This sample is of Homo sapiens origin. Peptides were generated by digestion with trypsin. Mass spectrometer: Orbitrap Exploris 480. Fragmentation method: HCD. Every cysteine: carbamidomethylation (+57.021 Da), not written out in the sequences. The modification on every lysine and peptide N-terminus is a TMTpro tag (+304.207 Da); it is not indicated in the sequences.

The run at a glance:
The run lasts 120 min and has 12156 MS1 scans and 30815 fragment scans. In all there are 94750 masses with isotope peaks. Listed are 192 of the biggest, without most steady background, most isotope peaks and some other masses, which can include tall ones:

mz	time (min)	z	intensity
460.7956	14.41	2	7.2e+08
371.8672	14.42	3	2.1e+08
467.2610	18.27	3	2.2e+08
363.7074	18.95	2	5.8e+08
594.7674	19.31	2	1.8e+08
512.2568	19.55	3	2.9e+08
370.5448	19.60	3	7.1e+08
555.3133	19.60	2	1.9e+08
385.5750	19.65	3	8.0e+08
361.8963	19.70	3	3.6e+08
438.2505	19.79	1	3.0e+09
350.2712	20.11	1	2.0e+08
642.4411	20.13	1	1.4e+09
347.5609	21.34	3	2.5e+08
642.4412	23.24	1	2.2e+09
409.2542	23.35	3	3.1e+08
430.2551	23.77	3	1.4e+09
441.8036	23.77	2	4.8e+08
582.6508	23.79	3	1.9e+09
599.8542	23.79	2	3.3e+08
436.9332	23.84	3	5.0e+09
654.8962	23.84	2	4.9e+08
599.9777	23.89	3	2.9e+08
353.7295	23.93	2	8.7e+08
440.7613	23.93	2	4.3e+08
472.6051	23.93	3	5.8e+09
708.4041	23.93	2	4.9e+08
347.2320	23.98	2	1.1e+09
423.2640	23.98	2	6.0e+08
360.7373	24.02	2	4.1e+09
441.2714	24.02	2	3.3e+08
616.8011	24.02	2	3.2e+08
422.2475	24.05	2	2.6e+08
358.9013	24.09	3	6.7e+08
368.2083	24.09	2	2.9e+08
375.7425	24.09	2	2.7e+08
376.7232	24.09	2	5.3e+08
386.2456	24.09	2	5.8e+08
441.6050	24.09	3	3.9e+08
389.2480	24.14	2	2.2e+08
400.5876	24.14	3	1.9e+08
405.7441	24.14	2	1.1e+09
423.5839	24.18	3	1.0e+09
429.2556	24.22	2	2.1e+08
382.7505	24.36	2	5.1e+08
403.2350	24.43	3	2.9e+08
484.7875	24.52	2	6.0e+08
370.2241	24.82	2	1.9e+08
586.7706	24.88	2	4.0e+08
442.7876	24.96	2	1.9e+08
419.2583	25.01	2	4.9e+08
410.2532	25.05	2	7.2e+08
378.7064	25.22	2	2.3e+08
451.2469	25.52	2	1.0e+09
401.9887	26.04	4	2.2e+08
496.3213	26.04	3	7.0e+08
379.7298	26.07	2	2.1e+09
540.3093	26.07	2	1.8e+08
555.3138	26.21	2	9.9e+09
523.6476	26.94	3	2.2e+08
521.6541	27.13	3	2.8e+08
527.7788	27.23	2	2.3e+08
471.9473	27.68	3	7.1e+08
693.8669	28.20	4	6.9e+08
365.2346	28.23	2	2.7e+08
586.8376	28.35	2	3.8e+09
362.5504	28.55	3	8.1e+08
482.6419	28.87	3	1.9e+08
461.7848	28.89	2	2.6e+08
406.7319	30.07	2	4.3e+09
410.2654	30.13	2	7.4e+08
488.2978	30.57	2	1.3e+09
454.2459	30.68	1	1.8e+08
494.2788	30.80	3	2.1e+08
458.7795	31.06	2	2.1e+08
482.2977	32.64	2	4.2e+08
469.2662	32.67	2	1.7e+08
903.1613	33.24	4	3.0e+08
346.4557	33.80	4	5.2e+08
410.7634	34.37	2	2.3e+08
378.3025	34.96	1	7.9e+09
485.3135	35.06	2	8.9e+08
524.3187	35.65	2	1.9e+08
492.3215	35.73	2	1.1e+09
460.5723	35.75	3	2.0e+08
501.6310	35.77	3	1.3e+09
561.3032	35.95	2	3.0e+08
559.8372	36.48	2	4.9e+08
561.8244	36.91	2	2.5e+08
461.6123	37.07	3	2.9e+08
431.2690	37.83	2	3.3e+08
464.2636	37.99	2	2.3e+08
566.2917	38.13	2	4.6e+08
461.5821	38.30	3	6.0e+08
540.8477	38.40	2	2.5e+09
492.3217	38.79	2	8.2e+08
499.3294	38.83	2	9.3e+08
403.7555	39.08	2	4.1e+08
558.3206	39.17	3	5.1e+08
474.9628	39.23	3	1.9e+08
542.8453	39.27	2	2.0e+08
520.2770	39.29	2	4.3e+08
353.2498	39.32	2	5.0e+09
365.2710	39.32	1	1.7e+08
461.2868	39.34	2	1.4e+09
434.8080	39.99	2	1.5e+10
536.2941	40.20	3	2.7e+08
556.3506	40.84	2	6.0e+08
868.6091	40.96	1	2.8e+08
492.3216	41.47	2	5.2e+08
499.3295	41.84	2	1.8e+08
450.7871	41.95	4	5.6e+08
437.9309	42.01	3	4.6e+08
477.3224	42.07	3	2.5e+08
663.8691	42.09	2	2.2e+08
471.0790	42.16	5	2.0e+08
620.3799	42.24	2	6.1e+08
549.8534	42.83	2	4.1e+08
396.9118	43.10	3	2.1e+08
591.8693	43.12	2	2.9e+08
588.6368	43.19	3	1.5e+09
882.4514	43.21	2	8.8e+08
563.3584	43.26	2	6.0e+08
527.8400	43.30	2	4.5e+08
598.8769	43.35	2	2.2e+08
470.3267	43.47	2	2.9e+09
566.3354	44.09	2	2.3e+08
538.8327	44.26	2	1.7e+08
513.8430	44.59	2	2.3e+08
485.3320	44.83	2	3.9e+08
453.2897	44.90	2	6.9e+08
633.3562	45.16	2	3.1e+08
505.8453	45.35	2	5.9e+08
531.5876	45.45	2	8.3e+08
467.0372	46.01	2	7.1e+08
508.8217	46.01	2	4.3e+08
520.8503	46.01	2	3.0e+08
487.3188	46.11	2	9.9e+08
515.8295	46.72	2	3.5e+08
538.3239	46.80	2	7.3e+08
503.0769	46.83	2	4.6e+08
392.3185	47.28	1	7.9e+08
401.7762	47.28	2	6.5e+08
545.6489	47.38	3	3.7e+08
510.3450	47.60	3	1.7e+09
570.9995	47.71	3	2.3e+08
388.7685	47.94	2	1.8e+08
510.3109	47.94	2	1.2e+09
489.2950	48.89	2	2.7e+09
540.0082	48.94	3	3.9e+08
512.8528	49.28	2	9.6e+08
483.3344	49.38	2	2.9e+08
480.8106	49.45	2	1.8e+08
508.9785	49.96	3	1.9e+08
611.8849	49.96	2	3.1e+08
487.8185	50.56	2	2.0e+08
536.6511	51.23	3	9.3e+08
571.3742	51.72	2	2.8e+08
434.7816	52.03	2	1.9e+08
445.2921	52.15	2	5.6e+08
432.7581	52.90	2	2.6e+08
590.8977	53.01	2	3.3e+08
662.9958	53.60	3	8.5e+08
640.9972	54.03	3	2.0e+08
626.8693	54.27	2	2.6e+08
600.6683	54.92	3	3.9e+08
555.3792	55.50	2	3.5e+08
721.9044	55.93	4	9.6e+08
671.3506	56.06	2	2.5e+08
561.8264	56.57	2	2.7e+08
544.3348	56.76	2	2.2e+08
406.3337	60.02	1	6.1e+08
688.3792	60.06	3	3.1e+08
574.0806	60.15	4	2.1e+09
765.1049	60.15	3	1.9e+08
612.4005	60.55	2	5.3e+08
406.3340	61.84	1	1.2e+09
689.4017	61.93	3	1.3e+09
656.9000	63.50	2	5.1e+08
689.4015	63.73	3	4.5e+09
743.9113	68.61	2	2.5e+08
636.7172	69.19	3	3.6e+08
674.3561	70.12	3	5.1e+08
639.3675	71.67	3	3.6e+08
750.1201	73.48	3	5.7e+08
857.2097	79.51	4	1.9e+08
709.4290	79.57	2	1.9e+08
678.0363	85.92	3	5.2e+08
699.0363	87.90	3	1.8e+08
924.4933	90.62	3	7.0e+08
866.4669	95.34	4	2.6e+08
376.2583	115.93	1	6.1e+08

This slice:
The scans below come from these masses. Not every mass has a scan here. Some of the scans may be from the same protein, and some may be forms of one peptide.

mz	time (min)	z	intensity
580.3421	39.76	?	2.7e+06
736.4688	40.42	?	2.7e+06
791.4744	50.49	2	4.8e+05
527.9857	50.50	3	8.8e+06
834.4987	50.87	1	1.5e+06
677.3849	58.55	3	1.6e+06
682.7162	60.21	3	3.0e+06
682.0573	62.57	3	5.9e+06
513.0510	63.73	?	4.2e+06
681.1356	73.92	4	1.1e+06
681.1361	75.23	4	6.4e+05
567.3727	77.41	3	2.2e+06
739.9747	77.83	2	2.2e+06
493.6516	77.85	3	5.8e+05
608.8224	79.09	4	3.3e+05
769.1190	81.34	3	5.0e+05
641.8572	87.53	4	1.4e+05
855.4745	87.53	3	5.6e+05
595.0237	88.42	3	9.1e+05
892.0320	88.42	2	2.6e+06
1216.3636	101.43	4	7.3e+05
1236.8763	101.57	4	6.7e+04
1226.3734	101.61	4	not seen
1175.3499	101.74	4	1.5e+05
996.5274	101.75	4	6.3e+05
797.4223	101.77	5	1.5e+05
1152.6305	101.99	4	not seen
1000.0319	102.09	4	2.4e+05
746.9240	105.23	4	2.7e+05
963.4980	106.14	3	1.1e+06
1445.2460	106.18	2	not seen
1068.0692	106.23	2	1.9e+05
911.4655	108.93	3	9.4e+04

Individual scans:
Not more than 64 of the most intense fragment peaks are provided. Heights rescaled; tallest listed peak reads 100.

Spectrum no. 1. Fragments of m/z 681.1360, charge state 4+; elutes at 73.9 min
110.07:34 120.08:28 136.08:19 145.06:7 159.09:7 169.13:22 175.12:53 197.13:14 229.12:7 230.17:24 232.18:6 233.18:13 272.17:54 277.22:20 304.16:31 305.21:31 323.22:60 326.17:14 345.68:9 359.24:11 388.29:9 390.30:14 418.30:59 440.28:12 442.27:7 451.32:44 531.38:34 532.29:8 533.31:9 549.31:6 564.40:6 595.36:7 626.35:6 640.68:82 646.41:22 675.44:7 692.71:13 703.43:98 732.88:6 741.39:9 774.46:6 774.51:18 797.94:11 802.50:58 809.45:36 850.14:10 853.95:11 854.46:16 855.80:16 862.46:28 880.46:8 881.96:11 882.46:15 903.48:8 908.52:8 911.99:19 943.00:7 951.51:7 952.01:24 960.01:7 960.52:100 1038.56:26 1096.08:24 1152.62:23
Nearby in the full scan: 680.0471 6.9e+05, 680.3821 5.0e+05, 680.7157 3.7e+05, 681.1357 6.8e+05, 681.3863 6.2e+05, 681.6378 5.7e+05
Rank 1: IIDGVPVEITEKETREER
Conf.: 99%
Ion assignments: y1+ 175.12, y2+ 304.16, y5++ 345.68, y7++ 626.35, y9++ 741.39, y10++ 797.94, y10+++ 532.29, y11++ 862.46, y12++ 911.99, y13++ 960.52, y13+++ 640.68, y15++ 1038.56, y15+++ 692.71, y16++ 1096.08, y17++ 1152.62, b1+ 418.30, b2+ 531.38, b3+ 646.41, b4+ 703.43, b5+ 802.50, y9-NH3++ 732.88, y11-NH3++ 853.95, y12-NH3++ 903.48, y13-H2O++ 951.51, y13-NH3++ 952.01, a1+ 390.30, a4+ 675.44, internal VP-CO 169.13, internal VP 197.13, internal ID 229.12, internal PVE 326.17, intact tag 305.21

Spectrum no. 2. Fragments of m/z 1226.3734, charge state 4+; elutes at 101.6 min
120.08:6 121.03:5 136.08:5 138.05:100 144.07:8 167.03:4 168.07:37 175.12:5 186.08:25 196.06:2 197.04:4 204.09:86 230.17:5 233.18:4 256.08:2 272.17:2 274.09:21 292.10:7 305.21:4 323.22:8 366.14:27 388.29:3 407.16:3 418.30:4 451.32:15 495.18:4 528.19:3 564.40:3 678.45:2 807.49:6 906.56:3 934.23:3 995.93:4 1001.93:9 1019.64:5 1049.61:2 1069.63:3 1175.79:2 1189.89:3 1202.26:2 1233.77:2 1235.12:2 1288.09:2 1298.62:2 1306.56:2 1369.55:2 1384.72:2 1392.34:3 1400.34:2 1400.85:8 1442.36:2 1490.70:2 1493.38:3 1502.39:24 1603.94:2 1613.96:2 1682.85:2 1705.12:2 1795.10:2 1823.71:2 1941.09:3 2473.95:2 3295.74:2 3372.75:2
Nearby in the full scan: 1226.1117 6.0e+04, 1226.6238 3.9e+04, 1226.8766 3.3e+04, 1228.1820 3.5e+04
Rank 1: IFLKEVNDTLLVNELK with an N-glycan of about 2102 Da, composition not settled
Conf.: 90%
Ion assignments: y1+ 451.32, y2+ 564.40, y4+ 807.49, y5+ 906.56, y6+ 1019.64, y8+ 1233.77, b1+ 418.30, b3+ 678.45, HexNAc fragment oxonium 138.05, HexNAc fragment oxonium 144.07, HexNAc-2H2O oxonium 168.07, HexNAc-H2O oxonium 186.08, HexNAc oxonium 204.09, HexHexNAc oxonium 366.14, Hex2HexNAc oxonium 528.19, Y0+++ 934.23, Y1+++ 1001.93, Y2+++ 1069.63, Y0++ 1400.85, Y1++ 1502.39, Y2++ 1603.94, imm F 120.08, intact tag 305.21

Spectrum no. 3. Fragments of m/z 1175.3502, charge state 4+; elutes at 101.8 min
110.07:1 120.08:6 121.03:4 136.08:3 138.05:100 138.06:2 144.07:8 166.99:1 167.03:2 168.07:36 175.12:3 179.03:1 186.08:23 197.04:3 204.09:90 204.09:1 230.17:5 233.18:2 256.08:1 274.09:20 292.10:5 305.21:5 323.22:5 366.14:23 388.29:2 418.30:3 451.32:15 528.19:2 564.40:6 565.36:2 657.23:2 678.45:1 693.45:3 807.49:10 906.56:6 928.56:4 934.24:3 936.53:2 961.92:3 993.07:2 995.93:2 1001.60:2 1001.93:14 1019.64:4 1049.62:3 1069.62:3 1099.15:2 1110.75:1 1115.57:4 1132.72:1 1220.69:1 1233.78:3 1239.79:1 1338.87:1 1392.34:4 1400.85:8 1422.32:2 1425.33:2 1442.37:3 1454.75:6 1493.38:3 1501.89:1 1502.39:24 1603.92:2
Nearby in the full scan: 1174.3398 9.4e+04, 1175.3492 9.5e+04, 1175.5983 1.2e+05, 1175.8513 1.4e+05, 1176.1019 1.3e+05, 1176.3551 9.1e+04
Rank 1: IFLKEVNDTLLVNELK, glycosylated (about 1898 Da of glycan, composition uncertain)
Conf.: 90%
Ion assignments: y1+ 451.32, y2+ 564.40, y3+ 693.45, y4+ 807.49, y5+ 906.56, y6+ 1019.64, y7+ 1132.72, y8+ 1233.78, b1+ 418.30, b2+ 565.36, b3+ 678.45, b4+ 1110.75, b5+ 1239.79, b6+ 1338.87, HexNAc fragment oxonium 138.05, HexNAc fragment oxonium 144.07, HexNAc-2H2O oxonium 168.07, HexNAc-H2O oxonium 186.08, HexNAc oxonium 204.09, NeuAc-H2O oxonium 274.09, NeuAc oxonium 292.10, HexHexNAc oxonium 366.14, Hex2HexNAc oxonium 528.19, HexHexNAcNeuAc oxonium 657.23, Y0+++ 934.24, Y1+++ 1001.93, Y2+++ 1069.62, Y0++ 1400.85, Y1++ 1502.39, Y2++ 1603.92, imm F 120.08, intact tag 305.21

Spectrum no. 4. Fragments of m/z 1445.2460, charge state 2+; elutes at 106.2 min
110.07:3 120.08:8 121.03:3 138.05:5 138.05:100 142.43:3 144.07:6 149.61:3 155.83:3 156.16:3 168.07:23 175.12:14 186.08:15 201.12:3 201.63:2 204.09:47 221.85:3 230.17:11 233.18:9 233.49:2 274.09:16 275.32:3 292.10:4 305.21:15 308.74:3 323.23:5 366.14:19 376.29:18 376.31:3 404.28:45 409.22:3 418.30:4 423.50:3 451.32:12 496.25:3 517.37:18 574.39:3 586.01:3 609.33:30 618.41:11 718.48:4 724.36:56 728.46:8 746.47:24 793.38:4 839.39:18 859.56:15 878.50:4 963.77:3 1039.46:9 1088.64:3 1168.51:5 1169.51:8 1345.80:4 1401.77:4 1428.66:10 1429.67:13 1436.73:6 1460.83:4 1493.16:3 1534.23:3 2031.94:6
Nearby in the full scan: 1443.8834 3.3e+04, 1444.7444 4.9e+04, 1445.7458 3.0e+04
Rank 1: VLTQIGTSIQDFIEAEDDLSSFR with an M+1 precursor
Conf.: 99%
Ion assignments: y1+ 175.12, y3+ 409.22, y4+ 496.25, y5+ 609.33, y6+ 724.36, y7+ 839.39, y9+ 1039.46, y10+ 1168.51, y12+ 1428.66, b1+ 404.28, b2+ 517.37, b3+ 618.41, b4+ 746.47, b5+ 859.56, b10+ 1345.80, b11+ 1460.83, b4-H2O+ 728.46, a1+ 376.29, a4+ 718.48, internal SI 201.12, imm F 120.08, intact tag 305.21, y10+ iso1 1169.51, y12+ iso1 1429.67

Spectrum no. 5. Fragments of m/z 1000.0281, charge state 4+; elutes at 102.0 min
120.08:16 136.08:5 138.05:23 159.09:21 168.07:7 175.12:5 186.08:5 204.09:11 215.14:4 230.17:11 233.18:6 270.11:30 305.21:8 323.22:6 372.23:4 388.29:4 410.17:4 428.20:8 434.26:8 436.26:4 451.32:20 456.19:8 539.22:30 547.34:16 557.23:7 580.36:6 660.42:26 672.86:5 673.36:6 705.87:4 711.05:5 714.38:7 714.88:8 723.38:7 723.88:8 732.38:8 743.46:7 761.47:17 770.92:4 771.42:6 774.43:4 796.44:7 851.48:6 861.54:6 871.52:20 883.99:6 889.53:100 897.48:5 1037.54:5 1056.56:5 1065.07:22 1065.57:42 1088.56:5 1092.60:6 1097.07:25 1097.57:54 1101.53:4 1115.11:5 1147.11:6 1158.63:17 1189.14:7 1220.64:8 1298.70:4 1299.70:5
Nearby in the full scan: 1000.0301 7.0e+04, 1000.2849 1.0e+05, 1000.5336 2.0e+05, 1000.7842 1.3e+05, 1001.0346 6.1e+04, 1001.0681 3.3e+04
Rank 1: none found

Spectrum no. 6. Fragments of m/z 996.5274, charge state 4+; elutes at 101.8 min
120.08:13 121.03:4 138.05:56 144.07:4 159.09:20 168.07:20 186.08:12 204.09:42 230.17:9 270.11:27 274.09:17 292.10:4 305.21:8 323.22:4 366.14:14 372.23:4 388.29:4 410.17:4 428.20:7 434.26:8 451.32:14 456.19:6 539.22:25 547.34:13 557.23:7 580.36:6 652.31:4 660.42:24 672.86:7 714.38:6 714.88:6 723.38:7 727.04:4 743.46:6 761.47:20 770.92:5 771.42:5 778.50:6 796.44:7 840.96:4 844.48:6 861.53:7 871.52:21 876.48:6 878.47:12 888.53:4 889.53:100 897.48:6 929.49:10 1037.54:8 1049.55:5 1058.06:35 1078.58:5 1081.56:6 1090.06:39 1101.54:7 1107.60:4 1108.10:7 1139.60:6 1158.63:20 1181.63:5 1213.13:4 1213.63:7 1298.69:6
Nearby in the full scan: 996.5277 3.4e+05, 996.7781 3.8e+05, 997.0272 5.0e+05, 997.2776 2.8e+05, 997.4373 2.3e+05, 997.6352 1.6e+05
Rank 1: ELLTQPGDWTLFVPTNDAFKGM[Oxidation]TSEEK
Conf.: 99%
Ion assignments: y1+ 451.32, y2+ 580.36, y4+ 796.44, y5+ 897.48, y7+ 1101.54, y9++ 840.96, y10++ 876.48, y14++ 1090.06, y14+++ 727.04, y15++ 1139.60, y16++ 1213.13, b1+ 434.26, b2+ 547.34, b3+ 660.42, b4+ 761.47, b5+ 889.53, b8+ 1158.63, y7-CH4SO+ 1037.54, y10-CH4SO++ 844.48, y14-CH4SO++ 1058.06, y15-CH4SO++ 1107.60, b4-H2O+ 743.46, b5-H2O+ 871.52, a5+ 861.53, internal PGD 270.11, internal PGDW 456.19, internal PGDWT 557.23, imm F 120.08, imm W 159.09, intact tag 305.21, y15-CH4SO++ iso1 1108.10, y16++ iso1 1213.63

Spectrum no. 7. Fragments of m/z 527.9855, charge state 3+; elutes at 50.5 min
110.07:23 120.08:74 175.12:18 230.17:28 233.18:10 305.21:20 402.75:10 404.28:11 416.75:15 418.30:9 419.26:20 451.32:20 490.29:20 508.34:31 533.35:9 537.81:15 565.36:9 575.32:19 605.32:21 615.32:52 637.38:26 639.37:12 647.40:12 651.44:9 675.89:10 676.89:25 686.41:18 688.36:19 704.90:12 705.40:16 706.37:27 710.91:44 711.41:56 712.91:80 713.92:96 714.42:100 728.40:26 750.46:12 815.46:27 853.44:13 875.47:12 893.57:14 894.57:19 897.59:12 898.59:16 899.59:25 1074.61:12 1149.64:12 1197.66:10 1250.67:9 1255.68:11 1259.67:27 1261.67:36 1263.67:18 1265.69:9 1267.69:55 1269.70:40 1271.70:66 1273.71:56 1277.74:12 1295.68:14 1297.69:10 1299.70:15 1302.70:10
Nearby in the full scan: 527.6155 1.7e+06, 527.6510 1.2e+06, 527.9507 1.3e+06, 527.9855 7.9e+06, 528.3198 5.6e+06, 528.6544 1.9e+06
Rank 1: LREEIEGK
Conf.: 90%
Ion assignments: y1+ 451.32, y2+ 508.34, y3+ 637.38, y4+ 750.46, b1+ 418.30, b4++ 416.75, b6+ 1074.61, b6++ 537.81, b3-NH3+ 686.41, b4-NH3+ 815.46, intact tag 305.21

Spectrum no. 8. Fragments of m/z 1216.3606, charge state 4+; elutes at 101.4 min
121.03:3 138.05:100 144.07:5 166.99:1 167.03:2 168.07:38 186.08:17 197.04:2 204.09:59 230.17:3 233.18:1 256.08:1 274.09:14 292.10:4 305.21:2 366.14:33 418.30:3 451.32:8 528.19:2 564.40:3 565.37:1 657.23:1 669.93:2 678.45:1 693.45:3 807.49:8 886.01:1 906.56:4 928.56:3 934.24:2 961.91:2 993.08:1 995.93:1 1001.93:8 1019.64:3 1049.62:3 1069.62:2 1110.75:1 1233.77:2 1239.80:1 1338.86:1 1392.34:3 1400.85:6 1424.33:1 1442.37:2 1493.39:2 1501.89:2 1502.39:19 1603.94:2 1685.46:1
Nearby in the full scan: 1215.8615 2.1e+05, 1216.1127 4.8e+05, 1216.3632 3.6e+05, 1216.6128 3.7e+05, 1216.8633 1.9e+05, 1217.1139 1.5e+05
Rank 1: IFLKEVNDTLLVNELK with an N-glycan of about 2061 Da, composition not settled, taking the precursor as the M+1 isotope peak
Conf.: 90%
Ion assignments: y1+ 451.32, y2+ 564.40, y3+ 693.45, y4+ 807.49, y5+ 906.56, y6+ 1019.64, y8+ 1233.77, b1+ 418.30, b2+ 565.37, b3+ 678.45, b4+ 1110.75, b5+ 1239.80, b6+ 1338.86, b6++ 669.93, HexNAc fragment oxonium 138.05, HexNAc fragment oxonium 144.07, HexNAc-2H2O oxonium 168.07, HexNAc-H2O oxonium 186.08, HexNAc oxonium 204.09, HexHexNAc oxonium 366.14, Hex2HexNAc oxonium 528.19, Y0+++ 934.24, Y1+++ 1001.93, Y2+++ 1069.62, Y0++ 1400.85, Y1++ 1502.39, Y2++ 1603.94, intact tag 305.21

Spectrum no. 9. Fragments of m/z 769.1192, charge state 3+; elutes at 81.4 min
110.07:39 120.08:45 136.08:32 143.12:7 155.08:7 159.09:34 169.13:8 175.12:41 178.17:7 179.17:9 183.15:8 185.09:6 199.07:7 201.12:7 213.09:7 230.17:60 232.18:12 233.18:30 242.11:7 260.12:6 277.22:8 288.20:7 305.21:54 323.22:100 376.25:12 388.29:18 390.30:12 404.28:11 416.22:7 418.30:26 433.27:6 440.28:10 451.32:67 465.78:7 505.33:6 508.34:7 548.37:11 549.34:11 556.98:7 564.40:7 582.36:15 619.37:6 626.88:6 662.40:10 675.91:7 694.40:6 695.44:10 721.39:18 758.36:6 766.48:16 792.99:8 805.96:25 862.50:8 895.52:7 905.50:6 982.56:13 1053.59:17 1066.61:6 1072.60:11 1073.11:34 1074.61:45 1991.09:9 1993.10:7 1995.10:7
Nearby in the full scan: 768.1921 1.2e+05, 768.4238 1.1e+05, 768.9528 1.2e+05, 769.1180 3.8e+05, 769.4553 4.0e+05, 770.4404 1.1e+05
Rank 1: IMGDKVASEALMK
Conf.: 99%
Ion assignments: y1+ 451.32, y2+ 582.36, y3+ 695.44, y4+ 766.48, y5+ 895.52, y6+ 982.56, y7+ 1053.59, y9++ 792.99, b1+ 418.30, b2+ 549.34, b4+ 721.39, b6++ 626.88, b7++ 662.40, b10++ 805.96, b11++ 862.50, a1+ 390.30, intact tag 305.21

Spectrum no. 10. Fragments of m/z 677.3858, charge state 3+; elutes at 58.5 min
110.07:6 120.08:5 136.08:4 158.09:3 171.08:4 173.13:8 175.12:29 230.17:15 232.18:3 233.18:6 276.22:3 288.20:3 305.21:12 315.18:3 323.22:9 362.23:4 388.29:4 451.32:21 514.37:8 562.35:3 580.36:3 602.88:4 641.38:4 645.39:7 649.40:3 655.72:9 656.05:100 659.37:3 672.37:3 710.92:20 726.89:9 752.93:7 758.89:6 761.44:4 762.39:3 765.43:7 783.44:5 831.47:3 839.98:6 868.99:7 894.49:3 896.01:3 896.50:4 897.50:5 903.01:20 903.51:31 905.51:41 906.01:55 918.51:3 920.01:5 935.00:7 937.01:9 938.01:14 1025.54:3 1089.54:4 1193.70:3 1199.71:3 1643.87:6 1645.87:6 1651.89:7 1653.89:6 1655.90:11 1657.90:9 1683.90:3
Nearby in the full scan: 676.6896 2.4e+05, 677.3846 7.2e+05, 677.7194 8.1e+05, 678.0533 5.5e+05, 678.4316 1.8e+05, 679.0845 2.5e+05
Rank 1: GM[Oxidation]TSEEKEILIR
Conf.: 99%
Ion assignments: y1+ 175.12, y2+ 288.20, y4+ 514.37, y7++ 602.88, y9++ 710.92, y10++ 761.44, b1+ 362.23, b8++ 758.89, y1-NH3+ 158.09, y10-NH3++ 752.93, y11-NH3+ 1651.89, b5-CH4SO+ 762.39, b11-NH3++ 920.01, precursor-CH4SO+++ 656.05, intact tag 305.21

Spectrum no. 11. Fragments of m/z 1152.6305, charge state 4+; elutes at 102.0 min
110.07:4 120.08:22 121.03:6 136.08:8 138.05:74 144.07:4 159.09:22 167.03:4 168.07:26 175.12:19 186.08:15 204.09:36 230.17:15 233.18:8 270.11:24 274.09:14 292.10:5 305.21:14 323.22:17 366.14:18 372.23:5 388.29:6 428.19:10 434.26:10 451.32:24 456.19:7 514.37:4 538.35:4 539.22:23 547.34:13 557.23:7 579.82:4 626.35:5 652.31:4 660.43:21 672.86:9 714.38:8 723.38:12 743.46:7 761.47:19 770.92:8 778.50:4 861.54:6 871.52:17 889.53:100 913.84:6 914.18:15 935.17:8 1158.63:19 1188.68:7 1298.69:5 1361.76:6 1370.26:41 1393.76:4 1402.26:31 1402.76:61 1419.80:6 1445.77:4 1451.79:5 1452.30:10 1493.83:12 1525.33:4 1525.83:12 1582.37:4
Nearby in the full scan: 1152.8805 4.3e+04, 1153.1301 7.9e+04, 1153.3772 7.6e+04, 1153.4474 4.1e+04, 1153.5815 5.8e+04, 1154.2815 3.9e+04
Compared with scan 6, the neutral mass is about 624.41 Da heavier. Recurring here: that scan's b1+, b2+, b3+, b4+, b5+ and b8+. Shifted by that mass, divided by the ion's charge: scan 6's y10++ to 1188.68 (y15++ here), y14++ to 1402.26 (y19++ here), y14+++ to 935.17 (y19+++ here), y15++ to 1451.79 (y20++ here), y16++ to 1525.33 (y21++ here).
Rank 1: ELLTQPGDWTLFVPTNDAFKGM[Oxidation]TSEEKEILIR
Conf.: 90%
Ion assignments: y1+ 175.12, y4+ 514.37, y15++ 1188.68, y19++ 1402.26, y19+++ 935.17, y20++ 1451.79, y21++ 1525.33, b1+ 434.26, b2+ 547.34, b3+ 660.43, b4+ 761.47, b5+ 889.53, b8+ 1158.63, b10+ 1445.77, y19-CH4SO++ 1370.26, y19-NH3++ 1393.76, y20-CH4SO++ 1419.80, b4-H2O+ 743.46, b5-H2O+ 871.52, a5+ 861.54, internal PGD 270.11, internal PGDW 456.19, internal PGDWT 557.23, imm F 120.08, imm W 159.09, intact tag 305.21, y19++ iso1 1402.76, y20++ iso1 1452.30, y21++ iso1 1525.83

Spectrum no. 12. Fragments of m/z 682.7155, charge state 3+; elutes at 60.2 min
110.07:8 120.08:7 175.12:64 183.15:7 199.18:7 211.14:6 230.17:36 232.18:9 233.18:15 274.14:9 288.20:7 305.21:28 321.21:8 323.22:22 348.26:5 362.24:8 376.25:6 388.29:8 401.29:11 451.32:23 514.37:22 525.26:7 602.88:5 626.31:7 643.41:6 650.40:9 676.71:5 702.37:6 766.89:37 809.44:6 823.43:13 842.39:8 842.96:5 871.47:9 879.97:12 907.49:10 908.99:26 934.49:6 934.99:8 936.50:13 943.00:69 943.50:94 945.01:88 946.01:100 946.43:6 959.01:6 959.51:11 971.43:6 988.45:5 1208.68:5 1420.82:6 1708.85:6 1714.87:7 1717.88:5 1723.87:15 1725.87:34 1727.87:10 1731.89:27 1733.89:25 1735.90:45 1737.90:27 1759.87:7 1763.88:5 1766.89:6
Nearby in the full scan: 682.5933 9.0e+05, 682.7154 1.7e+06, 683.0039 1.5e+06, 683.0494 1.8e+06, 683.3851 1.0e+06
Against scan 10, this peptide measures about 15.99 Da heavier. Recurring here: that scan's b1+, y1+, y2+, y4+ and y7++. Shifted by that mass, divided by the ion's charge: scan 10's b8++ to 766.89.
Rank 1: GM[Dioxidation]TSEEKEILIR
Conf.: 90%
Ion assignments: y1+ 175.12, y2+ 288.20, y3+ 401.29, y4+ 514.37, y5+ 643.41, y7++ 602.88, y9+ 1420.82, y11++ 842.96, b1+ 362.24, b2+ 525.26, b3+ 626.31, b5+ 842.39, b6+ 971.43, b7++ 702.37, b8++ 766.89, b9++ 823.43, b10++ 879.97, b10-NH3++ 871.47, precursor-H2O+++ 676.71, intact tag 305.21

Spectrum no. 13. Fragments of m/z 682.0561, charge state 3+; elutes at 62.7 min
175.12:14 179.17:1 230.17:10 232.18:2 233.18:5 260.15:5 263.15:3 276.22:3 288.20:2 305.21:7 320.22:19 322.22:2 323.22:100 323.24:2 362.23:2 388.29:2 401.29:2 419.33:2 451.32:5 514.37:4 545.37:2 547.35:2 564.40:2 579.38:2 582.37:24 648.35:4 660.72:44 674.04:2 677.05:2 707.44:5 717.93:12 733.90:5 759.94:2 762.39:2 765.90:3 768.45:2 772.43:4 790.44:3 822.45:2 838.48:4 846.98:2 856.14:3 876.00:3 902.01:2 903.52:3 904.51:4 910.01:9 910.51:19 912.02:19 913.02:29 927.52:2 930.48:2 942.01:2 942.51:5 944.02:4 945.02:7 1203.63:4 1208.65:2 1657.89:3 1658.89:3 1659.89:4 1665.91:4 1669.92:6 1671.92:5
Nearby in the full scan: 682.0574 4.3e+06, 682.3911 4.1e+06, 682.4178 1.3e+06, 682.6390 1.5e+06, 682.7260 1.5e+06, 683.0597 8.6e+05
Rank 1: GM[Oxidation]TSEEKE[Methyl]ILIR
Conf.: 35%
Alternative assignments: something else [65%]
Ion assignments: y1+ 175.12, y2+ 288.20, y3+ 401.29, y4+ 514.37, y6++ 545.37, y9++ 717.93, y10++ 768.45, b1+ 362.23, b8++ 765.90, y10-NH3++ 759.94, y11-NH3+ 1665.91, b5-CH4SO+ 762.39, precursor-CH4SO+++ 660.72, intact tag 305.21

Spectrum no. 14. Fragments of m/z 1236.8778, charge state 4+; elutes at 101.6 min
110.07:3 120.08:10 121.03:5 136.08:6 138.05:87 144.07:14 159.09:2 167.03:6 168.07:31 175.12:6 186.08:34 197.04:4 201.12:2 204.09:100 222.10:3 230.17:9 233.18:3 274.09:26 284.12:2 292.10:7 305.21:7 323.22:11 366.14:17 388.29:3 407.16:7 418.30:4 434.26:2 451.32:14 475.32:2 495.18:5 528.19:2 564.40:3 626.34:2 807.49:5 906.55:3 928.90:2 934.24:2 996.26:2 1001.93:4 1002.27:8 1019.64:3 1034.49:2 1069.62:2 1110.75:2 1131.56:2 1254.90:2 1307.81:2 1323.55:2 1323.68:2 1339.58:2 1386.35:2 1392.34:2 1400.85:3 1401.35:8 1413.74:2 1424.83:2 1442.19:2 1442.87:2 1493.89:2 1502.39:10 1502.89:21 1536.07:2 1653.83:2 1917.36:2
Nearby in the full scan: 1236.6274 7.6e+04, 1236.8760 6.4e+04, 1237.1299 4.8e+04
Rank 1: IFLKEVNDTLLVNELK with an N-glycan of about 2143 Da, composition not settled, taking the precursor as the M+1 isotope peak
Conf.: 90%
Ion assignments: y1+ 451.32, y2+ 564.40, y4+ 807.49, y5+ 906.55, y6+ 1019.64, b1+ 418.30, b4+ 1110.75, HexNAc fragment oxonium 138.05, HexNAc fragment oxonium 144.07, HexNAc-2H2O oxonium 168.07, HexNAc-H2O oxonium 186.08, HexNAc oxonium 204.09, HexHexNAc oxonium 366.14, Hex2HexNAc oxonium 528.19, Y0+++ 934.24, Y1+++ 1001.93, Y2+++ 1069.62, Y0++ 1400.85, Y1++ 1502.39, imm F 120.08, intact tag 305.21, Y1+++ iso1 1002.27, Y0++ iso1 1401.35, Y1++ iso1 1502.89

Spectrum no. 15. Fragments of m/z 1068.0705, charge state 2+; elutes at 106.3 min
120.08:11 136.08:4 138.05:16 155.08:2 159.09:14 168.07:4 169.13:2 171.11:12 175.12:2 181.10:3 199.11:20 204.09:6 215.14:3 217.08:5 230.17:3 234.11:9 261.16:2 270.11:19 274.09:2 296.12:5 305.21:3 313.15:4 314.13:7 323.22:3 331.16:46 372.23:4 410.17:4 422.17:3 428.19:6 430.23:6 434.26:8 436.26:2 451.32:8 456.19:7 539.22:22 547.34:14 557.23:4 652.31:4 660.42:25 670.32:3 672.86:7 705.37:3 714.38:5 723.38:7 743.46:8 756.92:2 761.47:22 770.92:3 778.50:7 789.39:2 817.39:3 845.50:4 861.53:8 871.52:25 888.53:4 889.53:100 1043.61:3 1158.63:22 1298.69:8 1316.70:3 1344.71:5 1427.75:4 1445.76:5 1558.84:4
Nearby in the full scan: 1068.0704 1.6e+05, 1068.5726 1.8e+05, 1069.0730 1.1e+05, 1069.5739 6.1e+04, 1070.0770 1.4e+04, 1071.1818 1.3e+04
Relative to scan 6, this peptide measures about 1847.95 Da lighter. The peaks in common include that scan's b1+, b2+, b3+, b4+, b5+ and b8+.
Rank 1: ELLTQPGDWTLFVPTN
Conf.: 99%
Ion assignments: y2+ 234.11, y3+ 331.16, y4+ 430.23, b1+ 434.26, b2+ 547.34, b3+ 660.42, b4+ 761.47, b5+ 889.53, b7+ 1043.61, b8+ 1158.63, b9+ 1344.71, b10+ 1445.76, b11+ 1558.84, y2-NH3+ 217.08, y3-H2O+ 313.15, y3-NH3+ 314.13, b4-H2O+ 743.46, b5-H2O+ 871.52, b10-H2O+ 1427.75, a5+ 861.53, internal PG 155.08, internal PT-CO 171.11, internal PT-H2O 181.10, internal PT 199.11, internal LT 215.14, internal LF 261.16, internal PGD 270.11, internal PGDW 456.19, internal PGDWT 557.23, internal PGDWTL 670.32, imm F 120.08, imm W 159.09, intact tag 305.21

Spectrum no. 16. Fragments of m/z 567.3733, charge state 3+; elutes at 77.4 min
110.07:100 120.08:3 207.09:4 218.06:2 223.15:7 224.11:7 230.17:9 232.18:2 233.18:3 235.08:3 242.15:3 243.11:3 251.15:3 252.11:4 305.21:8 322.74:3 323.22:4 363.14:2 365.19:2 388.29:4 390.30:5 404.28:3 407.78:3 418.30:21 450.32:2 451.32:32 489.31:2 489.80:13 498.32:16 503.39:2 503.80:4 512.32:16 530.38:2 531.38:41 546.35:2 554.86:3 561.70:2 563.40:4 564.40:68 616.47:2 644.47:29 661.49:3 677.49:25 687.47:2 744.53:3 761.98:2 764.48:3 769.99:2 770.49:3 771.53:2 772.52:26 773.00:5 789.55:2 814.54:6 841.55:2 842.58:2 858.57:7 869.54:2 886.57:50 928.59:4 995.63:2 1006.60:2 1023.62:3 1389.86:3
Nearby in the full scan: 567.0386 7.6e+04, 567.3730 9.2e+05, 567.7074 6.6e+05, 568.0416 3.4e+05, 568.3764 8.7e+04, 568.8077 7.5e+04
Rank 1: LILQNHILK
Conf.: 99%
Ion assignments: y1+ 451.32, y2+ 564.40, y3+ 677.49, y4+ 814.54, y4++ 407.78, y5+ 928.59, b1+ 418.30, b2+ 531.38, b3+ 644.47, b4+ 772.52, b5+ 886.57, b6+ 1023.62, b6++ 512.32, b5-NH3+ 869.54, b6-NH3+ 1006.60, b6-NH3++ 503.80, a1+ 390.30, a2+ 503.39, a3+ 616.47, a4+ 744.53, a5+ 858.57, a6+ 995.63, precursor-NH3+++ 561.70, internal HI-CO 223.15, internal NH-CO 224.11, internal LQ 242.15, internal QN 243.11, internal HI 251.15, internal NH 252.11, internal NHI 365.19, imm H 110.07, intact tag 305.21

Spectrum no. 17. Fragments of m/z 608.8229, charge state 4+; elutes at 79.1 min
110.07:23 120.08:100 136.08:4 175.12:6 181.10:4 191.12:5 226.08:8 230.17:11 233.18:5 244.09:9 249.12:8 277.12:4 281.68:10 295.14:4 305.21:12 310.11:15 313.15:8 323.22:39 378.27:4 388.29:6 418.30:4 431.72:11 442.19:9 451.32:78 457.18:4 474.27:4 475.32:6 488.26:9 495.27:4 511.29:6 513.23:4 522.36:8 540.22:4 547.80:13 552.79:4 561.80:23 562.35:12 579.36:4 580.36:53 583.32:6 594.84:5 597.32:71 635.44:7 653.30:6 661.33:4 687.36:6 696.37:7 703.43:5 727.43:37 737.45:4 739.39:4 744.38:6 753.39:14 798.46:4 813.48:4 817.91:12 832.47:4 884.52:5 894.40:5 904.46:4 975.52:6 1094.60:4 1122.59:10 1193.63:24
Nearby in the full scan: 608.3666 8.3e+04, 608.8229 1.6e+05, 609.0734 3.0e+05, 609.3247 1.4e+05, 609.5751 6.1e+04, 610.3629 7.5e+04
Rank 1: DGHFTLFAPTNEAFEK
Conf.: 99%
Ion assignments: y1+ 451.32, y2+ 580.36, y3+ 727.43, y4+ 798.46, b5++ 431.72, b6+ 975.52, b6++ 488.26, b7+ 1122.59, b7++ 561.80, b8+ 1193.63, b8++ 597.32, b10++ 696.37, b11++ 753.39, b12++ 817.91, y2-H2O+ 562.35, y2-H2O++ 281.68, b7-H2O++ 552.79, b10-H2O++ 687.36, b11-H2O++ 744.38, a7+ 1094.60, internal NE-H2O 226.08, internal NE 244.09, internal FT 249.12, internal FE 277.12, internal PTN-H2O 295.14, internal PTN 313.15, internal PTNE 442.19, internal PTNEA 513.23, imm H 110.07, imm F 120.08, intact tag 305.21

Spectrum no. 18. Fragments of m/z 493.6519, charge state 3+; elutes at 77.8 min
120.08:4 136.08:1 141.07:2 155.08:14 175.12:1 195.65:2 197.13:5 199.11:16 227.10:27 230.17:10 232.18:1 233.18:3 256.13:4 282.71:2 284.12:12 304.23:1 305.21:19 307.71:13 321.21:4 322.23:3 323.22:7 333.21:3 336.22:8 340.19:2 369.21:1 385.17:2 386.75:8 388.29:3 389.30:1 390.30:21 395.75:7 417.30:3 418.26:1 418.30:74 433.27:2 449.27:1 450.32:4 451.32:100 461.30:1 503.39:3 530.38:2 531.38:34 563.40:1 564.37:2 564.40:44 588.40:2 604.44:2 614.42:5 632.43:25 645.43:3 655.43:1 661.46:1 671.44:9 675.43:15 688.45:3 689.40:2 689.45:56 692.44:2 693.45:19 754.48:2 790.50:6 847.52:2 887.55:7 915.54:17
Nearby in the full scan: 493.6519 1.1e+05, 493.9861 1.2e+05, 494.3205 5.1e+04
Rank 1: IITGPEIK
Conf.: 99%
Ion assignments: y1+ 451.32, y2+ 564.40, y2++ 282.71, y3+ 693.45, y4+ 790.50, y4++ 395.75, y5+ 847.52, b1+ 418.30, b2+ 531.38, b3+ 632.43, b4+ 689.45, b6+ 915.54, y3-H2O+ 675.43, y4-H2O++ 386.75, b3-H2O+ 614.42, b4-H2O+ 671.44, a1+ 390.30, a2+ 503.39, a3+ 604.44, a4+ 661.46, a6+ 887.55, internal GP 155.08, internal PE-CO 199.11, internal PE 227.10, internal TGP 256.13, internal GPE 284.12, internal PEI 340.19, internal ITGP 369.21, internal TGPE 385.17, intact tag 305.21

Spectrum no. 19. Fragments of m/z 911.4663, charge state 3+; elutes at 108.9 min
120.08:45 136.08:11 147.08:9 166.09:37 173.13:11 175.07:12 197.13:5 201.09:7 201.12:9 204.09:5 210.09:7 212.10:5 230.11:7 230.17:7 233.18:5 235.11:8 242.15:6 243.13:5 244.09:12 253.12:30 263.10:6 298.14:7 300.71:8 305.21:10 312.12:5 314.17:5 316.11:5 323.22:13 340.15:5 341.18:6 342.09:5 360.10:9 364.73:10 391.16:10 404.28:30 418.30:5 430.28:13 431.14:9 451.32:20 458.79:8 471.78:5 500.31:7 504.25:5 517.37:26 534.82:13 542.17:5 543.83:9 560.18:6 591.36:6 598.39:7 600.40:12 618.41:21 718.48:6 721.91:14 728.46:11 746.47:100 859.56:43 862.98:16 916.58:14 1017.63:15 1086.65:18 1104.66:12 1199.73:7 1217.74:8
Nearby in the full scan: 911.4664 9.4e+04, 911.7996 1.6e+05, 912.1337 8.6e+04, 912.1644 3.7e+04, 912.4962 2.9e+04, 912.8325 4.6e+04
Rank 1: VLTQIGTSIQDFIEAEDDLSSF
Conf.: 99%
Ion assignments: y1+ 166.09, y2+ 253.12, y3+ 340.15, b1+ 404.28, b2+ 517.37, b3+ 618.41, b4+ 746.47, b5+ 859.56, b6+ 916.58, b7+ 1017.63, b8+ 1104.66, b9+ 1217.74, y2-H2O+ 235.11, b3-H2O+ 600.40, b4-H2O+ 728.46, b8-H2O+ 1086.65, b9-H2O+ 1199.73, a4+ 718.48, internal SS-CO 147.08, internal SI-CO 173.13, internal SS 175.07, internal EA 201.09, internal SI 201.12, internal TQ-H2O 212.10, internal TQ 230.11, internal QI 242.15, internal IE 243.13, internal QD 244.09, internal DF 263.10, internal IEA 314.17, internal AED 316.11, internal EDD-H2O 342.09, internal EDD 360.10, internal QDF 391.16, internal AEDD 431.14, internal IQDF 504.25, imm F 120.08, intact tag 305.21

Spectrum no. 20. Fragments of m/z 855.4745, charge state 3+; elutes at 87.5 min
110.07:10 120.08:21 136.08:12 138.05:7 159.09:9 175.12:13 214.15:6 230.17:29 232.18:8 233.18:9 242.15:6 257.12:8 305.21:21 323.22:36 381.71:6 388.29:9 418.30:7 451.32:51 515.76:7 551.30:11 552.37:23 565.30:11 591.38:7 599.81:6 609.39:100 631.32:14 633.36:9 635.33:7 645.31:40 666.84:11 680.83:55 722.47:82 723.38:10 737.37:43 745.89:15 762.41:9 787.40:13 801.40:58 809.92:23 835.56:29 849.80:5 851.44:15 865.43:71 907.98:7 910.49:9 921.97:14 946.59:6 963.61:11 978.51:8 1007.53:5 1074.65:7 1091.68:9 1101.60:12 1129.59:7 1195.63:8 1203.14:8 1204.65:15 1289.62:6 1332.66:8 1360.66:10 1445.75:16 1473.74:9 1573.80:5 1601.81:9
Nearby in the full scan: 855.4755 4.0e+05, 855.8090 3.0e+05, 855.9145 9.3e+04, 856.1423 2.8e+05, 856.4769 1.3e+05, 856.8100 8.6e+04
Rank 1: GRDQ[Deamidated]GPNVCALQQILGTK
Conf.: 98%
Ion assignments: y1+ 451.32, y2+ 552.37, y3+ 609.39, y4+ 722.47, y5+ 835.56, y6+ 963.61, y7+ 1091.68, b3+ 633.36, b4+ 762.41, b4++ 381.71, b7++ 515.76, b8+ 1129.59, b8++ 565.30, b9+ 1289.62, b9++ 645.31, b10+ 1360.66, b10++ 680.83, b11+ 1473.74, b11++ 737.37, b12+ 1601.81, b12++ 801.40, b13++ 865.43, b14++ 921.97, b15++ 978.51, y3-H2O+ 591.38, y6-NH3+ 946.59, y7-NH3+ 1074.65, a8+ 1101.60, a10+ 1332.66, a11+ 1445.75, a12+ 1573.80, precursor-NH3+++ 849.80, internal LQ-CO 214.15, internal LQ 242.15, internal QQ 257.12, intact tag 305.21

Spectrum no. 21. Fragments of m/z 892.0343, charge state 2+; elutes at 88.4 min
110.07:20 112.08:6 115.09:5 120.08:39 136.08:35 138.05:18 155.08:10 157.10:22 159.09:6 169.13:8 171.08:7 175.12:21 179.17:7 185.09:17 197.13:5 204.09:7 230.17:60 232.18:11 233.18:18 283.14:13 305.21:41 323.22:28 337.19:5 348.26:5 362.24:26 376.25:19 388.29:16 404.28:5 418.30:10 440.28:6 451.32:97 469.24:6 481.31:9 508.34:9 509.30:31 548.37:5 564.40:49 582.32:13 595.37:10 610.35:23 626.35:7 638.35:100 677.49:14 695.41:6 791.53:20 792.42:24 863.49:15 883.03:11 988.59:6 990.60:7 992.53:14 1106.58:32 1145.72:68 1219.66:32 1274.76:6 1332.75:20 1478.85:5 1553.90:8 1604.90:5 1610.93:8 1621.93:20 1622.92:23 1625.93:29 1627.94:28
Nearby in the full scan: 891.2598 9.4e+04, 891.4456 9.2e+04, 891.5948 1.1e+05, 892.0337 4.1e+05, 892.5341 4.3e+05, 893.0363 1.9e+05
Rank 1: GFEPGVTNILK
Conf.: 99%
Ion assignments: y1+ 451.32, y2+ 564.40, y3+ 677.49, y4+ 791.53, y8+ 1145.72, y9+ 1274.76, b1+ 362.24, b2+ 509.30, b3+ 638.35, b5+ 792.42, b7+ 992.53, b8+ 1106.58, b9+ 1219.66, b10+ 1332.75, a2+ 481.31, a3+ 610.35, precursor-H2O++ 883.03, internal PG 155.08, internal GV 157.10, internal PGVTN 469.24, internal PGVTNI 582.32, imm F 120.08, intact tag 305.21

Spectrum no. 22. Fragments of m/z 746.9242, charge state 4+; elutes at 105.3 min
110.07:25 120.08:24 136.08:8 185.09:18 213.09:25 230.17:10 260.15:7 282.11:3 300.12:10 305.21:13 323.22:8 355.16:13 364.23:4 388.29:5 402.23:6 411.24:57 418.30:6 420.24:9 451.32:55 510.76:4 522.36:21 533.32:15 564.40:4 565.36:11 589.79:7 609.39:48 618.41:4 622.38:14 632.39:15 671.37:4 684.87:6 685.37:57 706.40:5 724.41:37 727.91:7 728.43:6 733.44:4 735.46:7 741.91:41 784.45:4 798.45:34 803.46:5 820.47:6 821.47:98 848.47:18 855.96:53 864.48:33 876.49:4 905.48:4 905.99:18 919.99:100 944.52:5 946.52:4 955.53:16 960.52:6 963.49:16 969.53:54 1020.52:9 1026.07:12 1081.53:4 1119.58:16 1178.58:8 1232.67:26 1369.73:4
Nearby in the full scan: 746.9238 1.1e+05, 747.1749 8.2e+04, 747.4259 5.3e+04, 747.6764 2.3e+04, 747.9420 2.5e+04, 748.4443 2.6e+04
Rank 1: DIVTN[Deamidated]N[Deamidated]GVIHLIDQVLIPDSAK
Conf.: 99%
Ion assignments: y1+ 451.32, y2+ 522.36, y3+ 609.39, y4+ 724.41, y5+ 821.47, y5++ 411.24, b1+ 420.24, b2+ 533.32, b3+ 632.39, b4+ 733.44, b5+ 848.47, b6+ 963.49, b7+ 1020.52, b8+ 1119.58, b9+ 1232.67, b10+ 1369.73, b10++ 685.37, b11++ 741.91, b12++ 798.45, b13++ 855.96, b14++ 919.99, b15++ 969.53, b16++ 1026.07, y4-H2O+ 706.40, y5-H2O+ 803.46, y5-H2O++ 402.23, b15-H2O++ 960.52, a5+ 820.47, internal PD-CO 185.09, internal PD 213.09, internal PDS-H2O 282.11, internal PDS 300.12, internal IHL 364.23, imm H 110.07, intact tag 305.21

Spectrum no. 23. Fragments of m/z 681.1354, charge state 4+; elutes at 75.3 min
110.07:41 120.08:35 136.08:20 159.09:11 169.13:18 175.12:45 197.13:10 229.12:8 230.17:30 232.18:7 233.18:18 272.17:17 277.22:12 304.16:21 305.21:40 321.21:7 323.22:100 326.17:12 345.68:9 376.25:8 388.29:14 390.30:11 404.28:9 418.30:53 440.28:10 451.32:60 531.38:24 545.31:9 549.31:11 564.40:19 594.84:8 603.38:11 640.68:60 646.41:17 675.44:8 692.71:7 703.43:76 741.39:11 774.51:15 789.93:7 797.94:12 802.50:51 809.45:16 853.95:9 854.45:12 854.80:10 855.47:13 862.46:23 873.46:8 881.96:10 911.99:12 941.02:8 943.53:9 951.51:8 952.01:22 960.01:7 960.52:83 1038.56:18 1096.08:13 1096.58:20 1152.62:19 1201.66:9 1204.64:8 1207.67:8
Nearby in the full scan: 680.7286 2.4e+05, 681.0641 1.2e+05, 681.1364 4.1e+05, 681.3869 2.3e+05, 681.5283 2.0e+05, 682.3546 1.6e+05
The same precursor as scan 1. Shared peaks include scan 1's y11++, y12++, y13++, y13+++, y15++, y15+++, y16++ and y17++.
Rank 1: IIDGVPVEITEKETREER
Conf.: 99%
Ion assignments: y1+ 175.12, y2+ 304.16, y5++ 345.68, y9++ 741.39, y10++ 797.94, y11++ 862.46, y12++ 911.99, y13++ 960.52, y13+++ 640.68, y15++ 1038.56, y15+++ 692.71, y16++ 1096.08, y17++ 1152.62, b1+ 418.30, b2+ 531.38, b3+ 646.41, b4+ 703.43, b5+ 802.50, y11-NH3++ 853.95, y13-H2O++ 951.51, y13-NH3++ 952.01, a1+ 390.30, a4+ 675.44, a5+ 774.51, internal VP-CO 169.13, internal VP 197.13, internal ID 229.12, internal PVE 326.17, intact tag 305.21, y11-NH3++ iso1 854.45, y16++ iso1 1096.58

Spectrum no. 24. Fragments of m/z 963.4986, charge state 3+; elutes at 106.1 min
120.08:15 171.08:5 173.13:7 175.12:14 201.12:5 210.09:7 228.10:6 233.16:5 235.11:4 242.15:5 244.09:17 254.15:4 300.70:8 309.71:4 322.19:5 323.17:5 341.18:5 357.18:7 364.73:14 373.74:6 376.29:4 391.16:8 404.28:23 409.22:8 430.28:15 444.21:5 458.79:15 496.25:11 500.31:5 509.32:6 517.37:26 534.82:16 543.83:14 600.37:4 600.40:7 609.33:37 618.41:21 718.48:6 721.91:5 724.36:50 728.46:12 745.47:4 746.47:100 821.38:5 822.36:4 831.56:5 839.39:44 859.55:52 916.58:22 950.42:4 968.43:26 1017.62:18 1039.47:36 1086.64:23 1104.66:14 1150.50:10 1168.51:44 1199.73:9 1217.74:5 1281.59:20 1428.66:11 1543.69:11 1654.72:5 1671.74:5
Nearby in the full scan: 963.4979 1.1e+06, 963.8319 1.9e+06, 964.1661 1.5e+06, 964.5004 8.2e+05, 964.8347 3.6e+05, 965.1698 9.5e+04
Against scan 19, this peptide measures about 156.10 Da heavier. Shared peaks include scan 19's b2+, b3+, b4+, b5+, b6+, b7+, b8+ and b9+. Moved by the same mass: scan 19's y1+ to 322.19 (y2+ here), y2+ to 409.22 (y3+ here), y3+ to 496.25 (y4+ here).
Rank 1: VLTQIGTSIQDFIEAEDDLSSFR
Conf.: 99%
Ion assignments: y1+ 175.12, y2+ 322.19, y3+ 409.22, y4+ 496.25, y5+ 609.33, y6+ 724.36, y7+ 839.39, y8+ 968.43, y9+ 1039.47, y10+ 1168.51, y11+ 1281.59, y12+ 1428.66, y13+ 1543.69, y14+ 1671.74, b1+ 404.28, b2+ 517.37, b3+ 618.41, b4+ 746.47, b5+ 859.55, b6+ 916.58, b7+ 1017.62, b8+ 1104.66, b9+ 1217.74, y7-H2O+ 821.38, y7-NH3+ 822.36, y8-H2O+ 950.42, y10-H2O+ 1150.50, y14-NH3+ 1654.72, b3-H2O+ 600.40, b4-H2O+ 728.46, b8-H2O+ 1086.64, b9-H2O+ 1199.73, a1+ 376.29, a4+ 718.48, a5+ 831.56, internal SI-CO 173.13, internal SI 201.12, internal SF 235.11, internal QI 242.15, internal QD 244.09, internal IQD 357.18, internal QDF 391.16, internal SIQD 444.21, imm F 120.08

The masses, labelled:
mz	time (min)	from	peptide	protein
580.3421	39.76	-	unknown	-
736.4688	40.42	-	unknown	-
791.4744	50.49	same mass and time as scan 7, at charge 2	LREEIEGK	POSTN
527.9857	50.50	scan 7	LREEIEGK	POSTN
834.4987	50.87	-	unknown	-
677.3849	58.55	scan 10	GM[Oxidation]TSEEKEILIR	POSTN
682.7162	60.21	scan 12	GM[Dioxidation]TSEEKEILIR	POSTN
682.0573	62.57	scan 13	GM[Oxidation]TSEEKE[Methyl]ILIR (only a guess)	POSTN, if the peptide is right
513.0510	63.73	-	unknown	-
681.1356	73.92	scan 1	IIDGVPVEITEKETREER	POSTN
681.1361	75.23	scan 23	IIDGVPVEITEKETREER	POSTN
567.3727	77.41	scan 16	LILQNHILK	POSTN
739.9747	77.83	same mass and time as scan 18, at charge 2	IITGPEIK	POSTN
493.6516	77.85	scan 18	IITGPEIK	POSTN
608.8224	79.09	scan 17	DGHFTLFAPTNEAFEK	POSTN
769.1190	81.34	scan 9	IMGDKVASEALMK	POSTN
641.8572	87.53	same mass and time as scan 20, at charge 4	GRDQ[Deamidated]GPNVCALQQILGTK	POSTN
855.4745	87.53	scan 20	GRDQ[Deamidated]GPNVCALQQILGTK	POSTN
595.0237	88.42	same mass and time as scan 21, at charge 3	GFEPGVTNILK	POSTN
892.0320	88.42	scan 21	GFEPGVTNILK	POSTN
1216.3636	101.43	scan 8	IFLKEVNDTLLVNELK with an N-glycan of about 2061 Da, composition not settled, taking the precursor as the M+1 isotope peak	POSTN
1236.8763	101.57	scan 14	IFLKEVNDTLLVNELK, glycosylated (about 2143 Da of glycan, composition uncertain), taking the precursor as the M+1 isotope peak	POSTN
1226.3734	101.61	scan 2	IFLKEVNDTLLVNELK plus an N-glycan near 2102 Da; its composition is open	POSTN
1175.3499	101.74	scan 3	IFLKEVNDTLLVNELK carrying about 1898 Da of N-glycan of unsettled composition	POSTN
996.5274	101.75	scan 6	ELLTQPGDWTLFVPTNDAFKGM[Oxidation]TSEEK	POSTN
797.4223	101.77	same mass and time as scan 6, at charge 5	ELLTQPGDWTLFVPTNDAFKGM[Oxidation]TSEEK	POSTN
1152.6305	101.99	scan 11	ELLTQPGDWTLFVPTNDAFKGM[Oxidation]TSEEKEILIR	POSTN
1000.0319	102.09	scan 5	unknown	-
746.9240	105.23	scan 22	DIVTN[Deamidated]N[Deamidated]GVIHLIDQVLIPDSAK	POSTN
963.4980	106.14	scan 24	VLTQIGTSIQDFIEAEDDLSSFR	POSTN
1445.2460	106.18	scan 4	VLTQIGTSIQDFIEAEDDLSSFR with an M+1 precursor	POSTN
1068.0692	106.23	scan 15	ELLTQPGDWTLFVPTN	POSTN
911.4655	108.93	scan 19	VLTQIGTSIQDFIEAEDDLSSF	POSTN

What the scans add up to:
- Scans 1, 2, 3, 4, 6, 7, 8, 9, 10, 11, 12, 14, 15, 16, 17, 18, 19, 20, 21, 22, 23 and 24: 16 peptides of Periostin (POSTN, Q15063). These scans cover residues 36-53, 122-129, 229-251, 266-281, 290-302, 350-371, 427-435, 523-554, 576-586, 593-608 and 736-761 of its 836 residues. Scan 13 may belong here too.